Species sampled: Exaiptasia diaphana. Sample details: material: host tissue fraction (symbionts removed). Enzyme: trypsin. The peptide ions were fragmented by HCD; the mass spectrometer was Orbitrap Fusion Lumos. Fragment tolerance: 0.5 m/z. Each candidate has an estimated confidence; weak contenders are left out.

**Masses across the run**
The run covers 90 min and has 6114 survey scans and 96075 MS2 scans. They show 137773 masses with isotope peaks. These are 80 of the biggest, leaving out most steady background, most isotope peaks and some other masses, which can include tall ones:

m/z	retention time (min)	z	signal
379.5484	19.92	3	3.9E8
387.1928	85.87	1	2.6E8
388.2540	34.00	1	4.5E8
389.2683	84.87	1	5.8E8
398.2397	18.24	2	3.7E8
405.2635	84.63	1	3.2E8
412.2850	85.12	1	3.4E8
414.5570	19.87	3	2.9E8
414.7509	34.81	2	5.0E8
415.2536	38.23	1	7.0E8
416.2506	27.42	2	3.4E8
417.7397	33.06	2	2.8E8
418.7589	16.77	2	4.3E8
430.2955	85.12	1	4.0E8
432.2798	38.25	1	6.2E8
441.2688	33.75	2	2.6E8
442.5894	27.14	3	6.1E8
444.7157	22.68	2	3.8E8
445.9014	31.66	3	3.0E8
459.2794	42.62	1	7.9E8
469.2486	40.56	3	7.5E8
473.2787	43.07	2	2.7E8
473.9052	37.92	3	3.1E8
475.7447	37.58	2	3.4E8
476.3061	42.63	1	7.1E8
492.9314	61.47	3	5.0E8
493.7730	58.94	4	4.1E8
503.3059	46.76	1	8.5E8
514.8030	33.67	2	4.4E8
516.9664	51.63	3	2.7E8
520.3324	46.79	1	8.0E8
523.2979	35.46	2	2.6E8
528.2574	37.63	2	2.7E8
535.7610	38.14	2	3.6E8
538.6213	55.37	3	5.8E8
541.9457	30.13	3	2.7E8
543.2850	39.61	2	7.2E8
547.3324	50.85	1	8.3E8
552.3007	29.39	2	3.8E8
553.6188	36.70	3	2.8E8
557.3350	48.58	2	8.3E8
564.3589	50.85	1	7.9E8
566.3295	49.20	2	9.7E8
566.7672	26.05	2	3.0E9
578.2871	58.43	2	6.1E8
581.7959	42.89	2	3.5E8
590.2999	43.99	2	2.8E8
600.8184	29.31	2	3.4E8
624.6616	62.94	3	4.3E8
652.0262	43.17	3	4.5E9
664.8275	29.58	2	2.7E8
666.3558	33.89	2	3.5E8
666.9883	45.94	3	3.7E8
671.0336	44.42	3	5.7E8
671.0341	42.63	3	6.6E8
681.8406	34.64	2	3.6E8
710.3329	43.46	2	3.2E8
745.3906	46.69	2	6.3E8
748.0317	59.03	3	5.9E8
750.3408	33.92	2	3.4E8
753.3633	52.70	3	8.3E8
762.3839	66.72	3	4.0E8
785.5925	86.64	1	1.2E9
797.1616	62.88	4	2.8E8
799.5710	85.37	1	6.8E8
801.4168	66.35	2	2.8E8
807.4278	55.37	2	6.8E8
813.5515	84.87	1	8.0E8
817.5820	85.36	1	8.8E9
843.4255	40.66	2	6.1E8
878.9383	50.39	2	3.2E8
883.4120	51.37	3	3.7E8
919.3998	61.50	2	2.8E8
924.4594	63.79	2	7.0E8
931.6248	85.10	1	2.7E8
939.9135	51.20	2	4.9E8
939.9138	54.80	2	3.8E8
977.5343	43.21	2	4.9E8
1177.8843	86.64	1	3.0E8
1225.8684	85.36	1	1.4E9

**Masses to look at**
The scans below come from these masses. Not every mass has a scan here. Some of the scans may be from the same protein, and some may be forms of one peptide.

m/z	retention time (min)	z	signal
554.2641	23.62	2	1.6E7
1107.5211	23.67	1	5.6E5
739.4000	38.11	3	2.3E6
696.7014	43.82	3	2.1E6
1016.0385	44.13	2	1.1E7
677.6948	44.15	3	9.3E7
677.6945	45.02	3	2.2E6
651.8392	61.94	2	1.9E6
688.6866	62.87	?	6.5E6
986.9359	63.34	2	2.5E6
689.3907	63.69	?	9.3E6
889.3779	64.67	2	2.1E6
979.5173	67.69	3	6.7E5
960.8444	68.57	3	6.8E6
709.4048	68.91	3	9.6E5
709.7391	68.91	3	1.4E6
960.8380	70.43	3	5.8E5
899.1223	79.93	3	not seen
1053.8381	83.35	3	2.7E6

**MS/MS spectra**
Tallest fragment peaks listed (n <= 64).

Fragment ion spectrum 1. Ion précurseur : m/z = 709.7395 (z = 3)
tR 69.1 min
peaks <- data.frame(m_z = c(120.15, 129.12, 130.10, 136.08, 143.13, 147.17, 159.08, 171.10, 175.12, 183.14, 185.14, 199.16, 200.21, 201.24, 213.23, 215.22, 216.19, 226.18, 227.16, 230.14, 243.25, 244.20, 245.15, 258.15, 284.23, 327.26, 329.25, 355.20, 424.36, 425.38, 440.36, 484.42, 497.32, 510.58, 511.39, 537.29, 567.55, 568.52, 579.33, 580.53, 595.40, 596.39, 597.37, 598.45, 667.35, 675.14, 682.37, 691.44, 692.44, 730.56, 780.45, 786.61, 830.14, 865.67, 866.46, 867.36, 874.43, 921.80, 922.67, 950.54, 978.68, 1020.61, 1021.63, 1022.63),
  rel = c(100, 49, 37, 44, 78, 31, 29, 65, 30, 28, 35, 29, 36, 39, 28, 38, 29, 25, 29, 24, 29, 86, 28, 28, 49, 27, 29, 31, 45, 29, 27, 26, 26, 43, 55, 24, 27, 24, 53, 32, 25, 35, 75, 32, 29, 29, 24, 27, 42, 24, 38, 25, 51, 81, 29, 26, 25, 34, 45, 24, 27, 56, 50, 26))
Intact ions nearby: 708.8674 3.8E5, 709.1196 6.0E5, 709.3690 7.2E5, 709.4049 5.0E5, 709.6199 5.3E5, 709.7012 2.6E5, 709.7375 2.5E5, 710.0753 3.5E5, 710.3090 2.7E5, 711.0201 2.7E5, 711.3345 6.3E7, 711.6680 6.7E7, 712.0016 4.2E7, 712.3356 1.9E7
Fragment ions:
m/z 120.15: imm(F)
m/z 244.20: y(2)+
m/z 865.67: y(15)++
m/z 143.13: a(2)+
m/z 171.10: b(2)+
m/z 830.14: y(14)++
m/z 284.23: b(3)+
m/z 129.12: y(1)-H2O+
m/z 780.45: y(6)+
m/z 147.17: y(1)+
m/z 667.35: y(5)+
m/z 227.16: y(2)-NH3+
m/z 440.36: y(7)++ or a(5)+
m/z 978.68: y(17)++
m/z 786.61: y(13)++
m/z 226.18: y(2)-H2O+
Call: GLLLASIRDPNPVIFFEPK picked at isotope +1 99%
Source protein: 2-oxoisovalerate dehydrogenase subunit beta, mitochondrial (A0A913WXK4)

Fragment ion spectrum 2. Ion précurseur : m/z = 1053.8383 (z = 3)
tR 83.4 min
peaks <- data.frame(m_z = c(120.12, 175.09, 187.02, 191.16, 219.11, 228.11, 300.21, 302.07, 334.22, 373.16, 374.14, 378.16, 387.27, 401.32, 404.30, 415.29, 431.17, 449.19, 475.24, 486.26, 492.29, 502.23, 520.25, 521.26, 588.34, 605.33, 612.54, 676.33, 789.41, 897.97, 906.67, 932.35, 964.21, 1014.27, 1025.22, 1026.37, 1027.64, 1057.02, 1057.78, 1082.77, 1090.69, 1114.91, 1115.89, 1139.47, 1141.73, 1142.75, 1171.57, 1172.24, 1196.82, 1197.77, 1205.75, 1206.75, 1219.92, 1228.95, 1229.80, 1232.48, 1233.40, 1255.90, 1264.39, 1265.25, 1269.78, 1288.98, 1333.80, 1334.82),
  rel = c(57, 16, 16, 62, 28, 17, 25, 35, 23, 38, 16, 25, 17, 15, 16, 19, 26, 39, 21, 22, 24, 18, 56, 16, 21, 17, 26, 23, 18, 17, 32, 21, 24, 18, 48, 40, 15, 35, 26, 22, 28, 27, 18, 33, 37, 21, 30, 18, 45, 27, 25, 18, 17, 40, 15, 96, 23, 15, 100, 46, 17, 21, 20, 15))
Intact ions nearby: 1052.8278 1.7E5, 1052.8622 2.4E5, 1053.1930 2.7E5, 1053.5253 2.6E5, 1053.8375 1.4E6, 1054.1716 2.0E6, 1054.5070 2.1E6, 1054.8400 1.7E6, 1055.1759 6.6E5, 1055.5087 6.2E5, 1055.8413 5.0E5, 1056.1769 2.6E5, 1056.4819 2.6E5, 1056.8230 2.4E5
Fragment ions:
m/z 1264.39: y(22)++
m/z 191.16: a(2)+
m/z 120.12: imm(F)
m/z 520.25: b(5)+
m/z 1228.95: y(21)++
m/z 449.19: b(4)+
m/z 1057.02: y(18)++
m/z 906.67: y(15)++
m/z 1171.57: y(20)++
m/z 219.11: b(2)+
m/z 1090.69: y(9)+
m/z 1114.91: y(19)++
m/z 431.17: b(4)-H2O+
m/z 1205.75: y(10)+
m/z 964.21: y(16)++
m/z 334.22: b(3)+
m/z 932.35: b(9)+
m/z 1333.80: y(11)+
m/z 789.41: y(6)+
m/z 502.23: b(5)-H2O+ or y(8)++
m/z 1206.75: y(10)+ isotope
m/z 521.26: b(5)+ isotope
m/z 175.09: y(1)+
m/z 401.32: y(3)+
m/z 1334.82: y(11)+ isotope
Call: AFDDAIADLDSVDEEGYKDSTLIM(ox)QLLR 99%
Source protein: 14-3-3 domain-containing protein (A0A913XFA6)

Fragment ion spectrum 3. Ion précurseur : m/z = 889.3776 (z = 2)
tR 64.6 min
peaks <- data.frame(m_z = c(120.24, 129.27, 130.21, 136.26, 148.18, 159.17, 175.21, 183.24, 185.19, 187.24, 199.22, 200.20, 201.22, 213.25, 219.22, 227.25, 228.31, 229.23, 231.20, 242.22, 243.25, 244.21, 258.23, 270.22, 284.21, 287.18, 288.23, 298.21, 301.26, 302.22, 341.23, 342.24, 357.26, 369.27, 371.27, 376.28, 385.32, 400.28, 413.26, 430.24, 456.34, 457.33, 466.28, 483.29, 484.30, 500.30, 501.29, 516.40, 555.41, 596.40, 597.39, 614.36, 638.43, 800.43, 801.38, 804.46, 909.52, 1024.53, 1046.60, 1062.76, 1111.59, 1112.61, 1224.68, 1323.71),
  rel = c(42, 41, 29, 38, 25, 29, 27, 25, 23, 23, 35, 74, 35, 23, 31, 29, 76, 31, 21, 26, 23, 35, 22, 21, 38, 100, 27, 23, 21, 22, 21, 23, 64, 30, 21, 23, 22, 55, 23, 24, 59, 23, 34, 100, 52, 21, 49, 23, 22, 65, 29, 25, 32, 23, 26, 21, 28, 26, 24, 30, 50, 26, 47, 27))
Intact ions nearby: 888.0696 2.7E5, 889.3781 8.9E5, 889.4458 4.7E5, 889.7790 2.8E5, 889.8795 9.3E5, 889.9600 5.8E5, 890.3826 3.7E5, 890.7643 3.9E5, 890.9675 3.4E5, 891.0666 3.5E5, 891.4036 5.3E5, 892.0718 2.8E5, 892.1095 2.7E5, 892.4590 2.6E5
Fragment ions:
m/z 287.18: b(2)+
m/z 483.29: b(4)-H2O+
m/z 596.40: b(5)-H2O+
m/z 400.28: b(3)+
m/z 501.29: b(4)+
m/z 219.22: y(2)+
m/z 159.17: imm(W)
m/z 148.18: y(1)+
m/z 614.36: b(5)+
m/z 800.43: b(6)+
m/z 270.22: b(2)-NH3+
Call: (cam)-DNLTLWNSEADDQAE 75%
Source protein: 14-3-3 domain-containing protein (A0A913XFA6), if the peptide is right

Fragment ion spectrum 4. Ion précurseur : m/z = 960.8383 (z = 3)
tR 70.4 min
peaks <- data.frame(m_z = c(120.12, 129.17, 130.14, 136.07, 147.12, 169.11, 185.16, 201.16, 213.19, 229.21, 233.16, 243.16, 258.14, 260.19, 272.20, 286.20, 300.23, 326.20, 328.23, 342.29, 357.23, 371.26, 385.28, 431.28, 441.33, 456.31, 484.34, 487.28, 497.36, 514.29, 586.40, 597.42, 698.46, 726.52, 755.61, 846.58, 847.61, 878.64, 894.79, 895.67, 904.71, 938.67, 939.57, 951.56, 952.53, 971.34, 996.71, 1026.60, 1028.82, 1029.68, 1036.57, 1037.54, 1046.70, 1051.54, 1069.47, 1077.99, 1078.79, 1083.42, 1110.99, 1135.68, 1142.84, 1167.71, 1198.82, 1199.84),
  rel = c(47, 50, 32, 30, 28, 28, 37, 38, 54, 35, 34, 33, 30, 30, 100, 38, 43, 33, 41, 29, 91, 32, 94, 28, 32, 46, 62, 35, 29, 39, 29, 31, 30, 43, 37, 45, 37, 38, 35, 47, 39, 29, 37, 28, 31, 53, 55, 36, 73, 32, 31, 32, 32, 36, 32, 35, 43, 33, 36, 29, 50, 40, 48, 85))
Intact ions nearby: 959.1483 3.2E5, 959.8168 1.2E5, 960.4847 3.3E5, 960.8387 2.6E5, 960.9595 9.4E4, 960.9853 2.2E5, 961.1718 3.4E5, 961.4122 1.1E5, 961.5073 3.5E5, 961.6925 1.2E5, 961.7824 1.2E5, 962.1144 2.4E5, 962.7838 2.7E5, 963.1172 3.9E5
Fragment ions:
m/z 272.20: b(3)+
m/z 385.28: b(4)+
m/z 1028.82: y(18)++
m/z 484.34: b(5)+
m/z 971.34: y(17)++
m/z 129.17: a(2)+ or y(1)-H2O+
m/z 1142.84: y(20)++
m/z 726.52: b(7)+
m/z 878.64: y(15)++
m/z 1077.99: y(19)++
m/z 487.28: y(4)+
m/z 597.42: b(6)+
m/z 260.19: y(2)+
m/z 586.40: y(5)+
m/z 147.12: y(1)+
m/z 951.56: b(18)-H2O++
Call: VGDIVIEVN(deam)GQNVETLTHM(ox)EVVNLIK 70% or VGDIVIEVNGQN(deam)VETLTHM(ox)EVVNLIK 15% or VGDIVIEVNGQ(deam)NVETLTHM(ox)EVVNLIK 10%
Source protein: PDZ domain-containing protein (A0A913X7D8)

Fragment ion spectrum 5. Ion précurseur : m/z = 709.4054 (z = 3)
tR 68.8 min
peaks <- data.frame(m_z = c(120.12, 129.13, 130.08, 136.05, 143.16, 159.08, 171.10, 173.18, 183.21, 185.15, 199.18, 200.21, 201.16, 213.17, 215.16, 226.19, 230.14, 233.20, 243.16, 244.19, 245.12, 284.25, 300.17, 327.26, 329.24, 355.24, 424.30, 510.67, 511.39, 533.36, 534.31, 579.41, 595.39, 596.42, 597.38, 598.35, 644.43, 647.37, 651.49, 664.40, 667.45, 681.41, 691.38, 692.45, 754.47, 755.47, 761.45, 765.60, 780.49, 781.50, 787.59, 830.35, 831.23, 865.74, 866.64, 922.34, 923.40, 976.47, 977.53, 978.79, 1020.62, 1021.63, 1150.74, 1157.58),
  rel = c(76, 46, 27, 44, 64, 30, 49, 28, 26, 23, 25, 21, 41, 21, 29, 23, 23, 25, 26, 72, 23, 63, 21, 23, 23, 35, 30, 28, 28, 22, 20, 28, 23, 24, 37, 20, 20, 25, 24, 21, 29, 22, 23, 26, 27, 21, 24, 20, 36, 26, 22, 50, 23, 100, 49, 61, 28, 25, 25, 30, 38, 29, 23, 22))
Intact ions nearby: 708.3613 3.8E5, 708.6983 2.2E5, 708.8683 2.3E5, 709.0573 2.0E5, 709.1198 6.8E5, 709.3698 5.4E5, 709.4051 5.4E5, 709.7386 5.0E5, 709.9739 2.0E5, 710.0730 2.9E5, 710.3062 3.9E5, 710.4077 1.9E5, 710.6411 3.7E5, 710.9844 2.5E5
Fragment ions:
m/z 865.74: y(15)++
m/z 120.12: imm(F)
m/z 244.19: y(2)+
m/z 143.16: a(2)+
m/z 284.25: b(3)+
m/z 922.34: y(16)++
m/z 830.35: y(14)++
m/z 171.10: b(2)+
m/z 129.13: y(1)-H2O+
m/z 780.49: y(6)+
m/z 355.24: y(3)-H2O+
m/z 978.79: y(17)++
m/z 667.45: y(5)+
m/z 976.47: y(8)+
m/z 1150.74: b(11)+
m/z 226.19: y(2)-H2O+
Call: GLLLASIRDPNPVIFFEPK 99%
Source protein: 2-oxoisovalerate dehydrogenase subunit beta, mitochondrial (A0A913WXK4)

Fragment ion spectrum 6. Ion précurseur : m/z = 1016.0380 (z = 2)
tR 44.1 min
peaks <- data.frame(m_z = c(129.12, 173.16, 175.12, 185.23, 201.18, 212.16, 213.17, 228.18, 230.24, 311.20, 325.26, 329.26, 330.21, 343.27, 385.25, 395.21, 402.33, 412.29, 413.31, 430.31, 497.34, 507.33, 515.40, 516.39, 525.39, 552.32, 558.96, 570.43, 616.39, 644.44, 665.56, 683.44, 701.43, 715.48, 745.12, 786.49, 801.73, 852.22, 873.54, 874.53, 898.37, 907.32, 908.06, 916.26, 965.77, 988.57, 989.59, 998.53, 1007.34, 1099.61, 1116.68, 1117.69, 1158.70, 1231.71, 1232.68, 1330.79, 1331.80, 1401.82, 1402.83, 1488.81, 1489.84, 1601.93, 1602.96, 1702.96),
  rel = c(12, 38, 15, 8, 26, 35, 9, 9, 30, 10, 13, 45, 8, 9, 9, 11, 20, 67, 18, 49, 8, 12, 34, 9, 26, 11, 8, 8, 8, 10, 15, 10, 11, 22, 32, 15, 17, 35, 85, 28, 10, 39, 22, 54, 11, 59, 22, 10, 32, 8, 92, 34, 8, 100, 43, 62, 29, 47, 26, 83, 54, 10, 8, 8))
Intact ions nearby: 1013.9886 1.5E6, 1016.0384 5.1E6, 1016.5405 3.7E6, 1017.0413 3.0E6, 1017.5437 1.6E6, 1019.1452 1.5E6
Fragment ions:
m/z 1231.71: y(12)+
m/z 1116.68: y(11)+
m/z 873.54: y(9)+
m/z 1488.81: y(15)+
m/z 412.29: b(4)-H2O+
m/z 1330.79: y(13)+
m/z 988.57: y(10)+
m/z 916.26: y(18)++
m/z 1489.84: y(15)+ isotope
m/z 430.31: b(4)+
m/z 1401.82: y(14)+
m/z 329.26: b(3)+
m/z 1232.68: y(12)+ isotope
m/z 173.16: a(2)+
m/z 852.22: y(17)++
m/z 515.40: y(5)+
m/z 1117.69: y(11)+ isotope
m/z 1007.34: prec-H2O++
m/z 745.12: y(15)++
m/z 1331.80: y(13)+ isotope
m/z 874.53: y(9)+ isotope
m/z 1402.83: y(14)+ isotope
m/z 201.18: b(2)+
m/z 525.39: b(5)-H2O+
m/z 715.48: y(7)+
m/z 989.59: y(10)+ isotope
m/z 402.33: y(4)+
m/z 801.73: y(16)++
m/z 175.12: y(1)+
m/z 786.49: y(8)+
m/z 965.77: y(19)++
m/z 701.43: b(7)+
m/z 311.20: b(3)-H2O+
m/z 644.44: y(6)+
m/z 683.44: b(7)-H2O+
m/z 1601.93: y(16)+
m/z 385.25: y(4)-NH3+
m/z 516.39: y(5)+ isotope
m/z 558.96: y(11)++
m/z 616.39: y(12)++
m/z 1099.61: y(11)-NH3+
m/z 1158.70: b(11)+
m/z 1602.96: y(16)+ isotope
m/z 497.34: y(5)-H2O+
m/z 1702.96: y(17)+
Call: TVQTISAVDKDSAAELGGLR 99%
Source protein: PDZ domain-containing protein (A0A913X7D8)

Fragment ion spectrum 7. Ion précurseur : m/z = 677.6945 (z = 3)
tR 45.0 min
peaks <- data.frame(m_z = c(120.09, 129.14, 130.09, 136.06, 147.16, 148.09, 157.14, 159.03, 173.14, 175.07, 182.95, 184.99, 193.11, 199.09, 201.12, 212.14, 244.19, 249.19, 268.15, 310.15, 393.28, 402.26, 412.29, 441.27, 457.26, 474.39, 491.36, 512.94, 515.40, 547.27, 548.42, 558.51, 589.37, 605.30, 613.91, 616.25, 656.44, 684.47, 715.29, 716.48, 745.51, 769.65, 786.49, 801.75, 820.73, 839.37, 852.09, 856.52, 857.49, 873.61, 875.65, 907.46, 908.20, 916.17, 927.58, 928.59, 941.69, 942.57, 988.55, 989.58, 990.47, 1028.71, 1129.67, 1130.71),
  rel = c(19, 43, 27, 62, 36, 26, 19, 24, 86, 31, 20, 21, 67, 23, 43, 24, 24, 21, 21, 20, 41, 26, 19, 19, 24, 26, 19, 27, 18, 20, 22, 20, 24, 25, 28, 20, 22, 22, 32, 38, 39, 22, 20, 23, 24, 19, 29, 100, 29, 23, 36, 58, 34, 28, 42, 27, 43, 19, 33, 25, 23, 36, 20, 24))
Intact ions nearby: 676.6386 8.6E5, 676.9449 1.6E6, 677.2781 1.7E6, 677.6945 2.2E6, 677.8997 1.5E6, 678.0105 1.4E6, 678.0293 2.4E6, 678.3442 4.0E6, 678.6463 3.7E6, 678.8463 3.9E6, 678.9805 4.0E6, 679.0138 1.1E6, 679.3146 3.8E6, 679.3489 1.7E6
The same neutral mass as scan 6, in a different charge state. Recurring here: that scan's y(7)+, y(8)+, y(9)+, y(10)+, y(12)++, y(16)++, y(17)++ and y(18)++.
Fragment ions:
m/z 173.14: a(2)+
m/z 201.12: b(2)+
m/z 988.55: y(10)+
m/z 715.29: y(7)+
m/z 175.07: y(1)+
m/z 852.09: y(17)++
m/z 916.17: y(18)++
m/z 402.26: y(4)+
m/z 989.58: y(10)+ isotope
m/z 873.61: y(9)+
m/z 801.75: y(16)++
m/z 616.25: y(12)++
m/z 786.49: y(8)+
m/z 157.14: y(1)-H2O+
m/z 412.29: b(4)-H2O+
m/z 515.40: y(5)+
Call: TVQTISAVDKDSAAELGGLR 99%
Source protein: PDZ domain-containing protein (A0A913X7D8)

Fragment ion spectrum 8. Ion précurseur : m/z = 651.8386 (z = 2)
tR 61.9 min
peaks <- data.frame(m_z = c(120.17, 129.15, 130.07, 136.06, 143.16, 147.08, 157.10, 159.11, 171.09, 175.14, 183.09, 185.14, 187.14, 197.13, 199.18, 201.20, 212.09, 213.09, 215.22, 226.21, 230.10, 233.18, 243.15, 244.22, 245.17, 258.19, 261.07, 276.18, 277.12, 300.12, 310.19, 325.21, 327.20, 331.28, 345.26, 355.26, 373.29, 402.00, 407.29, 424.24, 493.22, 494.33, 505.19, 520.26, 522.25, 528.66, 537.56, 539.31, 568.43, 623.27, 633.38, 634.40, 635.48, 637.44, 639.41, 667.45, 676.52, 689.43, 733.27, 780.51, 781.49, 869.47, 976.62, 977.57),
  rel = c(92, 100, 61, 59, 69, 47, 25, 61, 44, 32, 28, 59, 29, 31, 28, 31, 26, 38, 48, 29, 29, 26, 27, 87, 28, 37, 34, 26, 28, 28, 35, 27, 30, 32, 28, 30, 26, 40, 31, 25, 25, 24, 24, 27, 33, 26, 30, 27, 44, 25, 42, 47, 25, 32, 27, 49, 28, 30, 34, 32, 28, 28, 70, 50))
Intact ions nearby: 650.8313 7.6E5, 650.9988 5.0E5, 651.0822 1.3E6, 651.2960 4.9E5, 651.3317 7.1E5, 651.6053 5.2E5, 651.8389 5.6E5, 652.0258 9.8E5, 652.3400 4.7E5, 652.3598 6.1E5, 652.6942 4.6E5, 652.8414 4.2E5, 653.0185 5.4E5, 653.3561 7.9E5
Compared with scan 5, this peptide measures about 823.53 Da lighter. Shared peaks include scan 5's y(2)+, y(5)+, y(6)+ and y(8)+. Moved by the same mass: scan 5's b(11)+ to 327.20 (b(3)+ here).
Fragment ions:
m/z 129.15: y(1)-H2O+
m/z 120.17: imm(F)
m/z 244.22: y(2)+
m/z 976.62: y(8)+
m/z 185.14: a(2)+
m/z 977.57: y(8)+ isotope
m/z 667.45: y(5)+
m/z 147.08: y(1)+
m/z 213.09: b(2)+
m/z 310.19: b(3)-NH3+
m/z 780.51: y(6)+
m/z 327.20: b(3)+
m/z 355.26: y(3)-H2O+
m/z 226.21: y(2)-H2O+
m/z 520.26: y(4)+
m/z 373.29: y(3)+
m/z 424.24: b(4)+
m/z 505.19: b(5)-H2O+
Call: DPNPVIFFEPK 99%
Source protein: 2-oxoisovalerate dehydrogenase subunit beta, mitochondrial (A0A913WXK4)

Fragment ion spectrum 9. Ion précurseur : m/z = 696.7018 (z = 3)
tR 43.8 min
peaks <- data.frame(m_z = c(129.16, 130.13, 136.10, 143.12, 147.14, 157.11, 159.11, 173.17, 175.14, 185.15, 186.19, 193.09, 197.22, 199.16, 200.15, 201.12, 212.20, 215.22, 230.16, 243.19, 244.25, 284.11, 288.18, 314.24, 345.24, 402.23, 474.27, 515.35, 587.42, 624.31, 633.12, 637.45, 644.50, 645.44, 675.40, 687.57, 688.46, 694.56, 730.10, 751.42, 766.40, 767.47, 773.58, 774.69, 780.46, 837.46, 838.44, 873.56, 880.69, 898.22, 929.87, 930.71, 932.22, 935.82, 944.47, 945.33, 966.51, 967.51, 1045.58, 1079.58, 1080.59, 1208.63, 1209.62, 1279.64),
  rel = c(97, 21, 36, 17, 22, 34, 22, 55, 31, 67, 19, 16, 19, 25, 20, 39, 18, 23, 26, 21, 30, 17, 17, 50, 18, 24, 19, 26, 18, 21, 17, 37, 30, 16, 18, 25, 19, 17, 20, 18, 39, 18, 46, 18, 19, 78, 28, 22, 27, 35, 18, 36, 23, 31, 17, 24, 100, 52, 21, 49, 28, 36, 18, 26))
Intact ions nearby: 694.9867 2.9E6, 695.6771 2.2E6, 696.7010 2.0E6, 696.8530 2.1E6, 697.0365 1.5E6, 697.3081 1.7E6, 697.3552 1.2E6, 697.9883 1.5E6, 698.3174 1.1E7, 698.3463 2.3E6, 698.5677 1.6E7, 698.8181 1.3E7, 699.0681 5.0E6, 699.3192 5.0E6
Fragment ions:
m/z 173.17: a(2)+
m/z 773.58: y(15)++
m/z 201.12: b(2)+
m/z 157.11: y(1)-H2O+
m/z 175.14: y(1)+
m/z 644.50: y(6)+
m/z 880.69: y(17)++
m/z 515.35: y(5)+
m/z 687.57: b(13)++
m/z 402.23: y(4)+
m/z 873.56: y(9)+
m/z 1045.58: y(10)+
m/z 730.10: y(14)++
m/z 345.24: y(3)+
m/z 587.42: y(11)++ or y(17)+++
m/z 288.18: y(2)+
m/z 944.47: y(18)++
m/z 694.56: y(13)++
m/z 645.44: y(6)+ isotope
Call: TVQTISAVDKD(cam)SAAELGGLR 45% or TVQTISAVDKDSAAE(cam)LGGLR 25%
Source protein: PDZ domain-containing protein (A0A913X7D8), if the peptide is right

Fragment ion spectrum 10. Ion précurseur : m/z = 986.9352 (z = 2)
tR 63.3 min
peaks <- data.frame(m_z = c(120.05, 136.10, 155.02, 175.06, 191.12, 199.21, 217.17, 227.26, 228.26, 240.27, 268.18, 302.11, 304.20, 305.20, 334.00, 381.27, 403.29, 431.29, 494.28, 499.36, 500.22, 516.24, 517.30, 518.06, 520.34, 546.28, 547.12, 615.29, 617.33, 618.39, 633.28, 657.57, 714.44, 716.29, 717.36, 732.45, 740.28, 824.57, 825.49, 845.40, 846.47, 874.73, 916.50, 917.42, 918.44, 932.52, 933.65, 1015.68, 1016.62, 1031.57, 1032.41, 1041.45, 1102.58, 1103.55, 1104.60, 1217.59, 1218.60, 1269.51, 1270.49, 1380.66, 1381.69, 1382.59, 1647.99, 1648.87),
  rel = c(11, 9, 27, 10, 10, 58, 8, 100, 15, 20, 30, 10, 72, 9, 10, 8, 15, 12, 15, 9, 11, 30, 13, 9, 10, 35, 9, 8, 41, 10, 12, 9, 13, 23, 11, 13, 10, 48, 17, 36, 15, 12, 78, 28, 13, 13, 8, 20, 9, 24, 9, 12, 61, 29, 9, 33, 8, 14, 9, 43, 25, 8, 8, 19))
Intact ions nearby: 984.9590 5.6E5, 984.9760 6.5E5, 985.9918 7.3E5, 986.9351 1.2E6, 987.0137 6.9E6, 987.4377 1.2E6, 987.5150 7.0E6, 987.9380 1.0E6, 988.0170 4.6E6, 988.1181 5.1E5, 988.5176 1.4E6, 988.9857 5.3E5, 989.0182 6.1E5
Compared with scan 2, the neutral mass is about 1186.64 Da lighter. Shared peaks include that scan's b(3)+, b(5)+ and b(9)+.
Fragment ions:
m/z 1269.51: y(11)+
m/z 932.52: b(9)+
m/z 431.29: b(4)-H2O+
m/z 1041.45: y(9)+
m/z 633.28: b(6)+
m/z 120.05: imm(F)
m/z 740.28: y(6)+
m/z 520.34: b(5)+
m/z 334.00: b(3)+
m/z 191.12: a(2)+
m/z 1270.49: y(11)+ isotope
m/z 136.10: imm(Y)
m/z 615.29: b(6)-H2O+
m/z 933.65: b(9)+ isotope
Call: AFDDAIADLDSVDEEGYK 90%
Source protein: 14-3-3 domain-containing protein (A0A913XFA6)

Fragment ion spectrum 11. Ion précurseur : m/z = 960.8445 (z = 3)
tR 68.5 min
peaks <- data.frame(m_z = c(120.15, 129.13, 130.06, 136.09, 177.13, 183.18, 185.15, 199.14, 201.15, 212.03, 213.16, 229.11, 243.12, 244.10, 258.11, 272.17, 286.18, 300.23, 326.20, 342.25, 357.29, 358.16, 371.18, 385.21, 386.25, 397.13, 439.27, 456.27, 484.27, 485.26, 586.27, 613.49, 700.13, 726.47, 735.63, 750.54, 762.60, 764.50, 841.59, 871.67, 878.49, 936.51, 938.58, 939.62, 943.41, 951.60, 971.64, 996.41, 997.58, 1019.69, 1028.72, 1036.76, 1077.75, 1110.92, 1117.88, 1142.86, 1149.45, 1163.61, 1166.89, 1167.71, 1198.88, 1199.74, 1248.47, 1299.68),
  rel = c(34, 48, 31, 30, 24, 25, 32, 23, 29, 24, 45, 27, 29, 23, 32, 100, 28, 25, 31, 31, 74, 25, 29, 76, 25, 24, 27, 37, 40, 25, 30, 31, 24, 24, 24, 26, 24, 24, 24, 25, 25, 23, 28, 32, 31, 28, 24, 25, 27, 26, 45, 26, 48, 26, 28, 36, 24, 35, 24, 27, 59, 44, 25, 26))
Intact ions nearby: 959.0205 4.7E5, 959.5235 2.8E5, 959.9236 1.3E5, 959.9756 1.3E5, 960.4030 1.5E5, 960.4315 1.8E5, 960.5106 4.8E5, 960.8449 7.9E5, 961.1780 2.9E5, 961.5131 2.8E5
Fragment ions:
m/z 272.17: b(3)+
m/z 385.21: b(4)+
m/z 1198.88: y(21)++
m/z 1077.75: y(19)++
m/z 129.13: a(2)+ or y(1)-H2O+
m/z 484.27: b(5)+
m/z 939.62: b(9)+
m/z 586.27: y(5)+
m/z 243.12: y(2)-NH3+ or b(5)++
m/z 386.25: b(4)+ isotope
m/z 1248.47: y(22)++
m/z 996.41: b(10)+
m/z 878.49: y(15)++
m/z 726.47: b(7)+
Call: VGDIVIEVNGQNVETLTHM(ox)EVVNLIK picked at isotope +1 75% or VGDIVIEVN(deam)GQNVETLTHM(ox)EVVNLIK 5%
Source protein: PDZ domain-containing protein (A0A913X7D8)

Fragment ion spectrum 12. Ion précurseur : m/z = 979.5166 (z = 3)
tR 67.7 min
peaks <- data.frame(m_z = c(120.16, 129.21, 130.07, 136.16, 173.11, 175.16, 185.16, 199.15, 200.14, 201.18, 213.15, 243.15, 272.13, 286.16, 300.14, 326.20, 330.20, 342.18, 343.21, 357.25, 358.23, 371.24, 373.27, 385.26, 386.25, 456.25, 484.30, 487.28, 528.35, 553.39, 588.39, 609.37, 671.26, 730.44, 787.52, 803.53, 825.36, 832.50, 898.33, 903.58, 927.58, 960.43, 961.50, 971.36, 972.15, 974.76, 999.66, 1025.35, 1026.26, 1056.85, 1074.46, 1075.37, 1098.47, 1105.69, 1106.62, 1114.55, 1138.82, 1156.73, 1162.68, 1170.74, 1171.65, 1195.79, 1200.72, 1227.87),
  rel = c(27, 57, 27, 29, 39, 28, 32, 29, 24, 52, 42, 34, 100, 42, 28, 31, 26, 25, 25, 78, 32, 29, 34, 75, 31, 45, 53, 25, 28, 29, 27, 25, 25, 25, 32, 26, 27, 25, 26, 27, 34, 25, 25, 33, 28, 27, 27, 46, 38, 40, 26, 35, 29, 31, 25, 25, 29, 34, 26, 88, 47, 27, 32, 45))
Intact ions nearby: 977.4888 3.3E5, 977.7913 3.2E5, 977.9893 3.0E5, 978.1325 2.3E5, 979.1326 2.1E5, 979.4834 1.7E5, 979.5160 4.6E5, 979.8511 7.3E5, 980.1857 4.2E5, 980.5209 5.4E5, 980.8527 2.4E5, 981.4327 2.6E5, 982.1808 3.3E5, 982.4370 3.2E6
Fragment ions:
m/z 272.13: b(3)+
m/z 1170.74: y(20)++
m/z 385.26: b(4)+
m/z 129.21: a(2)+ or y(1)-H2O+
m/z 484.30: b(5)+
m/z 1056.85: y(18)++
m/z 927.58: y(24)+++
m/z 373.27: y(3)+
m/z 971.36: y(16)++
m/z 999.66: y(17)++
m/z 825.36: b(8)+
m/z 961.50: y(8)+
m/z 487.28: y(4)+
Call: VGDIVIEVNGQNVETLTH(cam)M(ox)EVVNLIK 20% or VGDIVIEVNGQNVE(cam)TLTHM(ox)EVVNLIK 10%
Source protein: PDZ domain-containing protein (A0A913X7D8), if the peptide is right

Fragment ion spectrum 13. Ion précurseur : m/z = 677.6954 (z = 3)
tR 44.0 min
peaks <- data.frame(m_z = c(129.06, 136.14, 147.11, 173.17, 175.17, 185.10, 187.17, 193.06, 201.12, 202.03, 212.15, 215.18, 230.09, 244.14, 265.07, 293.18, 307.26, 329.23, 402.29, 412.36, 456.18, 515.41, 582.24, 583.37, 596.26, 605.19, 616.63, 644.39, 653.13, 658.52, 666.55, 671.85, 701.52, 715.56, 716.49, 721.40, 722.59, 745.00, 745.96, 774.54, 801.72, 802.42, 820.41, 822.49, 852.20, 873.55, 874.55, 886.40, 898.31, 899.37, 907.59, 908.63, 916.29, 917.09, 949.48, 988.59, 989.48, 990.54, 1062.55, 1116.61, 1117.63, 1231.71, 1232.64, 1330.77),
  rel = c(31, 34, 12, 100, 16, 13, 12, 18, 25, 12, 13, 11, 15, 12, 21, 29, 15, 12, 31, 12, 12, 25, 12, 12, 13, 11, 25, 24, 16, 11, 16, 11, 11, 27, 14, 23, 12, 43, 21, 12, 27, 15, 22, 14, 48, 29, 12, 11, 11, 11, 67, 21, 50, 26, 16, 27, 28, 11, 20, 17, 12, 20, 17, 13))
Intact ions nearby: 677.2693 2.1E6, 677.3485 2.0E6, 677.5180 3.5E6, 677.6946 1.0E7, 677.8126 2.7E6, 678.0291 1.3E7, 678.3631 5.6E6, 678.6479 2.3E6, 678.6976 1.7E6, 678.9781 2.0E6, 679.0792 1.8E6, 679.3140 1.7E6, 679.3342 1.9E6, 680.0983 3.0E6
Same precursor as scan 7. The peaks in common include scan 7's y(5)+, y(7)+, y(9)+, y(10)+, y(12)++, y(16)++, y(17)++ and y(18)++.
Fragment ions:
m/z 173.17: a(2)+
m/z 916.29: y(18)++
m/z 852.20: y(17)++
m/z 745.00: y(15)++
m/z 402.29: y(4)+
m/z 873.55: y(9)+
m/z 988.59: y(10)+
m/z 715.56: y(7)+
m/z 801.72: y(16)++
m/z 616.63: y(12)++
m/z 515.41: y(5)+
m/z 201.12: b(2)+
m/z 644.39: y(6)+
m/z 1231.71: y(12)+
m/z 1116.61: y(11)+
m/z 1232.64: y(12)+ isotope
m/z 175.17: y(1)+
m/z 716.49: y(7)+ isotope
m/z 1330.77: y(13)+
m/z 1117.63: y(11)+ isotope
m/z 412.36: b(4)-H2O+
m/z 329.23: b(3)+
m/z 874.55: y(9)+ isotope
m/z 701.52: b(7)+ or y(14)++
m/z 671.85: prec-H2O+++
Call: TVQTISAVDKDSAAELGGLR 99%
Source protein: PDZ domain-containing protein (A0A913X7D8)

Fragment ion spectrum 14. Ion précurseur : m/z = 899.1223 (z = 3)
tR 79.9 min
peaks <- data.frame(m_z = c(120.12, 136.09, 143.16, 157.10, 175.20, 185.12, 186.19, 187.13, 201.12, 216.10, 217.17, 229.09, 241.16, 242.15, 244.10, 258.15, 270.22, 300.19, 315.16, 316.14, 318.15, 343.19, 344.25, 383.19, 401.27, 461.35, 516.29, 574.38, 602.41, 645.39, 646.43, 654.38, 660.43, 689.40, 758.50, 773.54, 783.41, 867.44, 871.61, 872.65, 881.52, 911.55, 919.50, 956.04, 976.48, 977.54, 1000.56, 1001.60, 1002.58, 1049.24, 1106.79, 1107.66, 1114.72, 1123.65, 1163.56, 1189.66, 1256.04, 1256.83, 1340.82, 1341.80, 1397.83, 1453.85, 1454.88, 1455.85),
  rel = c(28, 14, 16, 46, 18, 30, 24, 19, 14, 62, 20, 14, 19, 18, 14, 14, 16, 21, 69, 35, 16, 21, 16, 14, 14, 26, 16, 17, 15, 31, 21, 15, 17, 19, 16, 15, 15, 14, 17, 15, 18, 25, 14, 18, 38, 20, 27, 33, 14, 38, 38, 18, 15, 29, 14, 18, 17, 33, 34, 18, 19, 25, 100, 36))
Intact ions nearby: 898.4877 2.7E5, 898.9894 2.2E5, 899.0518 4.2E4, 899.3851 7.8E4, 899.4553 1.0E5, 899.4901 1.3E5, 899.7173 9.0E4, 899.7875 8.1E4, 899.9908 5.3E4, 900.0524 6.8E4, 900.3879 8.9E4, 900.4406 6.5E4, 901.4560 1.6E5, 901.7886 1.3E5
Fragment ions:
m/z 157.10: a(2)+ or y(1)-H2O+
m/z 1106.79: y(19)++
m/z 1049.24: y(18)++
m/z 185.12: b(2)+
m/z 343.19: a(4)+
m/z 1189.66: y(10)+
m/z 175.20: y(1)+
m/z 956.04: y(16)++
m/z 1256.04: y(22)++
m/z 660.43: y(5)+
m/z 270.22: y(2)-H2O+
m/z 773.54: y(6)+
m/z 1163.56: y(20)++
m/z 401.27: y(3)+
m/z 136.09: imm(Y)
m/z 383.19: y(3)-H2O+
m/z 201.12: y(3)++
Call: AIADLDSVDEEGYKDSTLIMQLLR 90%
Source protein: 14-3-3 domain-containing protein (A0A913XFA6)

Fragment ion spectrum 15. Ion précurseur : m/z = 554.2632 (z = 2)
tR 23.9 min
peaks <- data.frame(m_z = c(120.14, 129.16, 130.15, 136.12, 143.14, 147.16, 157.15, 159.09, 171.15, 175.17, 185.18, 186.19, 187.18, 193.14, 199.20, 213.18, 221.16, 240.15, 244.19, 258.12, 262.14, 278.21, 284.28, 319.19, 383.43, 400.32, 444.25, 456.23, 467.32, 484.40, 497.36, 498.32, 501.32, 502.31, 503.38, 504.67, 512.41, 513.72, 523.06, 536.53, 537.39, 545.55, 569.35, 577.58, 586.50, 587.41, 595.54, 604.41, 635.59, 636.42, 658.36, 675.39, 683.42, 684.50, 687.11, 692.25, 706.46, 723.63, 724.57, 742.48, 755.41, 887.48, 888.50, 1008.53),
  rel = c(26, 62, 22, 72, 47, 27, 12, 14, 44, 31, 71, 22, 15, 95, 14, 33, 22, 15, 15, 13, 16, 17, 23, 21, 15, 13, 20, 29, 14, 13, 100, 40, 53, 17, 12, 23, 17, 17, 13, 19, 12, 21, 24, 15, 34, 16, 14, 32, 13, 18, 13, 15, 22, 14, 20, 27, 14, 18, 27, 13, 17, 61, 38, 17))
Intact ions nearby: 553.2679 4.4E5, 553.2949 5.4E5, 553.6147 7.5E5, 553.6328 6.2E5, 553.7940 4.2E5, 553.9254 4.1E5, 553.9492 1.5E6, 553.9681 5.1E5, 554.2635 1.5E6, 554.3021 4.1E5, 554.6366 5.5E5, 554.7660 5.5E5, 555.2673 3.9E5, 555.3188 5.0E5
Fragment ions:
m/z 193.14: a(2)+
m/z 136.12: imm(Y)
m/z 129.16: y(1)-H2O+
m/z 887.48: y(8)+
m/z 888.50: y(8)+ isotope
m/z 456.23: y(4)+
m/z 147.16: y(1)+
m/z 120.14: imm(F)
m/z 569.35: y(5)+
m/z 683.42: y(6)+
m/z 221.16: b(2)+
m/z 319.19: y(3)+
m/z 545.55: prec-H2O++
m/z 444.25: y(8)++
m/z 278.21: b(3)+
m/z 262.14: y(2)+
m/z 244.19: y(2)-H2O+
Call: GYGFNLHGDK 99%
Source protein: PDZ domain-containing protein (A0A913X7D8)

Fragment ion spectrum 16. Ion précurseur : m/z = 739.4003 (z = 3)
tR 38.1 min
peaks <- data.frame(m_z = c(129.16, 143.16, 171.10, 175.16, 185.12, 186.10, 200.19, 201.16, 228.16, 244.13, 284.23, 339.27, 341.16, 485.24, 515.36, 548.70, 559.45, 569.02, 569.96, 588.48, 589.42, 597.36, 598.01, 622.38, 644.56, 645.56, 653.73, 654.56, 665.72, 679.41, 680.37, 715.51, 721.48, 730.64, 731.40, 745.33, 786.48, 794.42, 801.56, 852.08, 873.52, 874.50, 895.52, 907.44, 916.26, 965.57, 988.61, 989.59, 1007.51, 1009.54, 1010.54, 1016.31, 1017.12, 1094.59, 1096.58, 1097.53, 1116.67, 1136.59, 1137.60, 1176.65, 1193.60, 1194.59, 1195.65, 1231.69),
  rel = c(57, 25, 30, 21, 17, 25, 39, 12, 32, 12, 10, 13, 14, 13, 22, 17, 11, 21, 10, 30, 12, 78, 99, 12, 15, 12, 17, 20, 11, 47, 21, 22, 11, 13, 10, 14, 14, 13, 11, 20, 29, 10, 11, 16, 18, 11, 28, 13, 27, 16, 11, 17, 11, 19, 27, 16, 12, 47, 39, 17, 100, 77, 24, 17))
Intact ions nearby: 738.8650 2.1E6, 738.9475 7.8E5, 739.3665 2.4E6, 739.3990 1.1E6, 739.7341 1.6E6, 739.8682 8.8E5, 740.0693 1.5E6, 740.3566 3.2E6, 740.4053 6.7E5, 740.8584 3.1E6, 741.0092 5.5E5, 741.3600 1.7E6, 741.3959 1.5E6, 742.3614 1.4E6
Against scan 13, the neutral mass is about 185.11 Da heavier. Shared peaks include that scan's y(5)+, y(7)+, y(9)+, y(10)+, y(11)+, y(12)+, y(16)++ and y(18)++.
Fragment ions:
m/z 597.36: b(6)-H2O+
m/z 873.52: y(9)+
m/z 988.61: y(10)+
m/z 186.10: b(2)+
m/z 515.36: y(5)+
m/z 715.51: y(7)+
m/z 175.16: y(1)+
m/z 916.26: y(18)++
m/z 1231.69: y(12)+
m/z 1016.31: y(20)++
m/z 786.48: y(8)+
m/z 989.59: y(10)+ isotope
m/z 1116.67: y(11)+
m/z 801.56: y(16)++
m/z 874.50: y(9)+ isotope
Call: GKTVQTISAVDKDSAAELGGLR 99%
Source protein: PDZ domain-containing protein (A0A913X7D8)

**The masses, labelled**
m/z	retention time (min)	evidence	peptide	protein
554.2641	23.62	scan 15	GYGFNLHGDK	PDZ domain-containing protein (A0A913X7D8)
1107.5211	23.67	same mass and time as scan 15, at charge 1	GYGFNLHGDK	PDZ domain-containing protein (A0A913X7D8)
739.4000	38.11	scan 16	GKTVQTISAVDKDSAAELGGLR	PDZ domain-containing protein (A0A913X7D8)
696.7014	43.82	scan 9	TVQTISAVDKD(cam)SAAELGGLR (only a guess)	PDZ domain-containing protein (A0A913X7D8), if the peptide is right
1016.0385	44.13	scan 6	TVQTISAVDKDSAAELGGLR	PDZ domain-containing protein (A0A913X7D8)
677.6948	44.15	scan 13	TVQTISAVDKDSAAELGGLR	PDZ domain-containing protein (A0A913X7D8)
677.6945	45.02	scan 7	TVQTISAVDKDSAAELGGLR	PDZ domain-containing protein (A0A913X7D8)
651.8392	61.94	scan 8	DPNPVIFFEPK	2-oxoisovalerate dehydrogenase subunit beta, mitochondrial (A0A913WXK4)
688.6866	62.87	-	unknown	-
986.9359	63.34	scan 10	AFDDAIADLDSVDEEGYK	14-3-3 domain-containing protein (A0A913XFA6)
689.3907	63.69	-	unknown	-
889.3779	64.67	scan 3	(cam)-DNLTLWNSEADDQAE (uncertain)	14-3-3 domain-containing protein (A0A913XFA6), if the peptide is right
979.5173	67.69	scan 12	VGDIVIEVNGQNVETLTH(cam)M(ox)EVVNLIK (only a guess)	PDZ domain-containing protein (A0A913X7D8), if the peptide is right
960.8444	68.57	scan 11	VGDIVIEVNGQNVETLTHM(ox)EVVNLIK picked at isotope +1 (uncertain)	PDZ domain-containing protein (A0A913X7D8)
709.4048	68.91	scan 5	GLLLASIRDPNPVIFFEPK	2-oxoisovalerate dehydrogenase subunit beta, mitochondrial (A0A913WXK4)
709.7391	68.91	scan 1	GLLLASIRDPNPVIFFEPK picked at isotope +1	2-oxoisovalerate dehydrogenase subunit beta, mitochondrial (A0A913WXK4)
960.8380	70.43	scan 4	VGDIVIEVN(deam)GQNVETLTHM(ox)EVVNLIK (site uncertain)	PDZ domain-containing protein (A0A913X7D8)
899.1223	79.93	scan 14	AIADLDSVDEEGYKDSTLIMQLLR	14-3-3 domain-containing protein (A0A913XFA6)
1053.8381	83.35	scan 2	AFDDAIADLDSVDEEGYKDSTLIM(ox)QLLR	14-3-3 domain-containing protein (A0A913XFA6)

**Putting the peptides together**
- Scans 1, 5 and 8: 2 peptides of 2-oxoisovalerate dehydrogenase subunit beta, mitochondrial (A0A913WXK4). These scans cover residues 214-232 of its 383 residues.
- Scans 2, 10 and 14: 3 peptides of 14-3-3 domain-containing protein (A0A913XFA6). These scans cover residues 201-228 of its 243 residues. Scan 3 may belong here too.
- Scans 4, 6, 7, 11, 13, 15 and 16: 4 peptides of PDZ domain-containing protein (A0A913X7D8). These scans cover residues 41-98 of its 285 residues. Scans 9 and 12 may belong here too.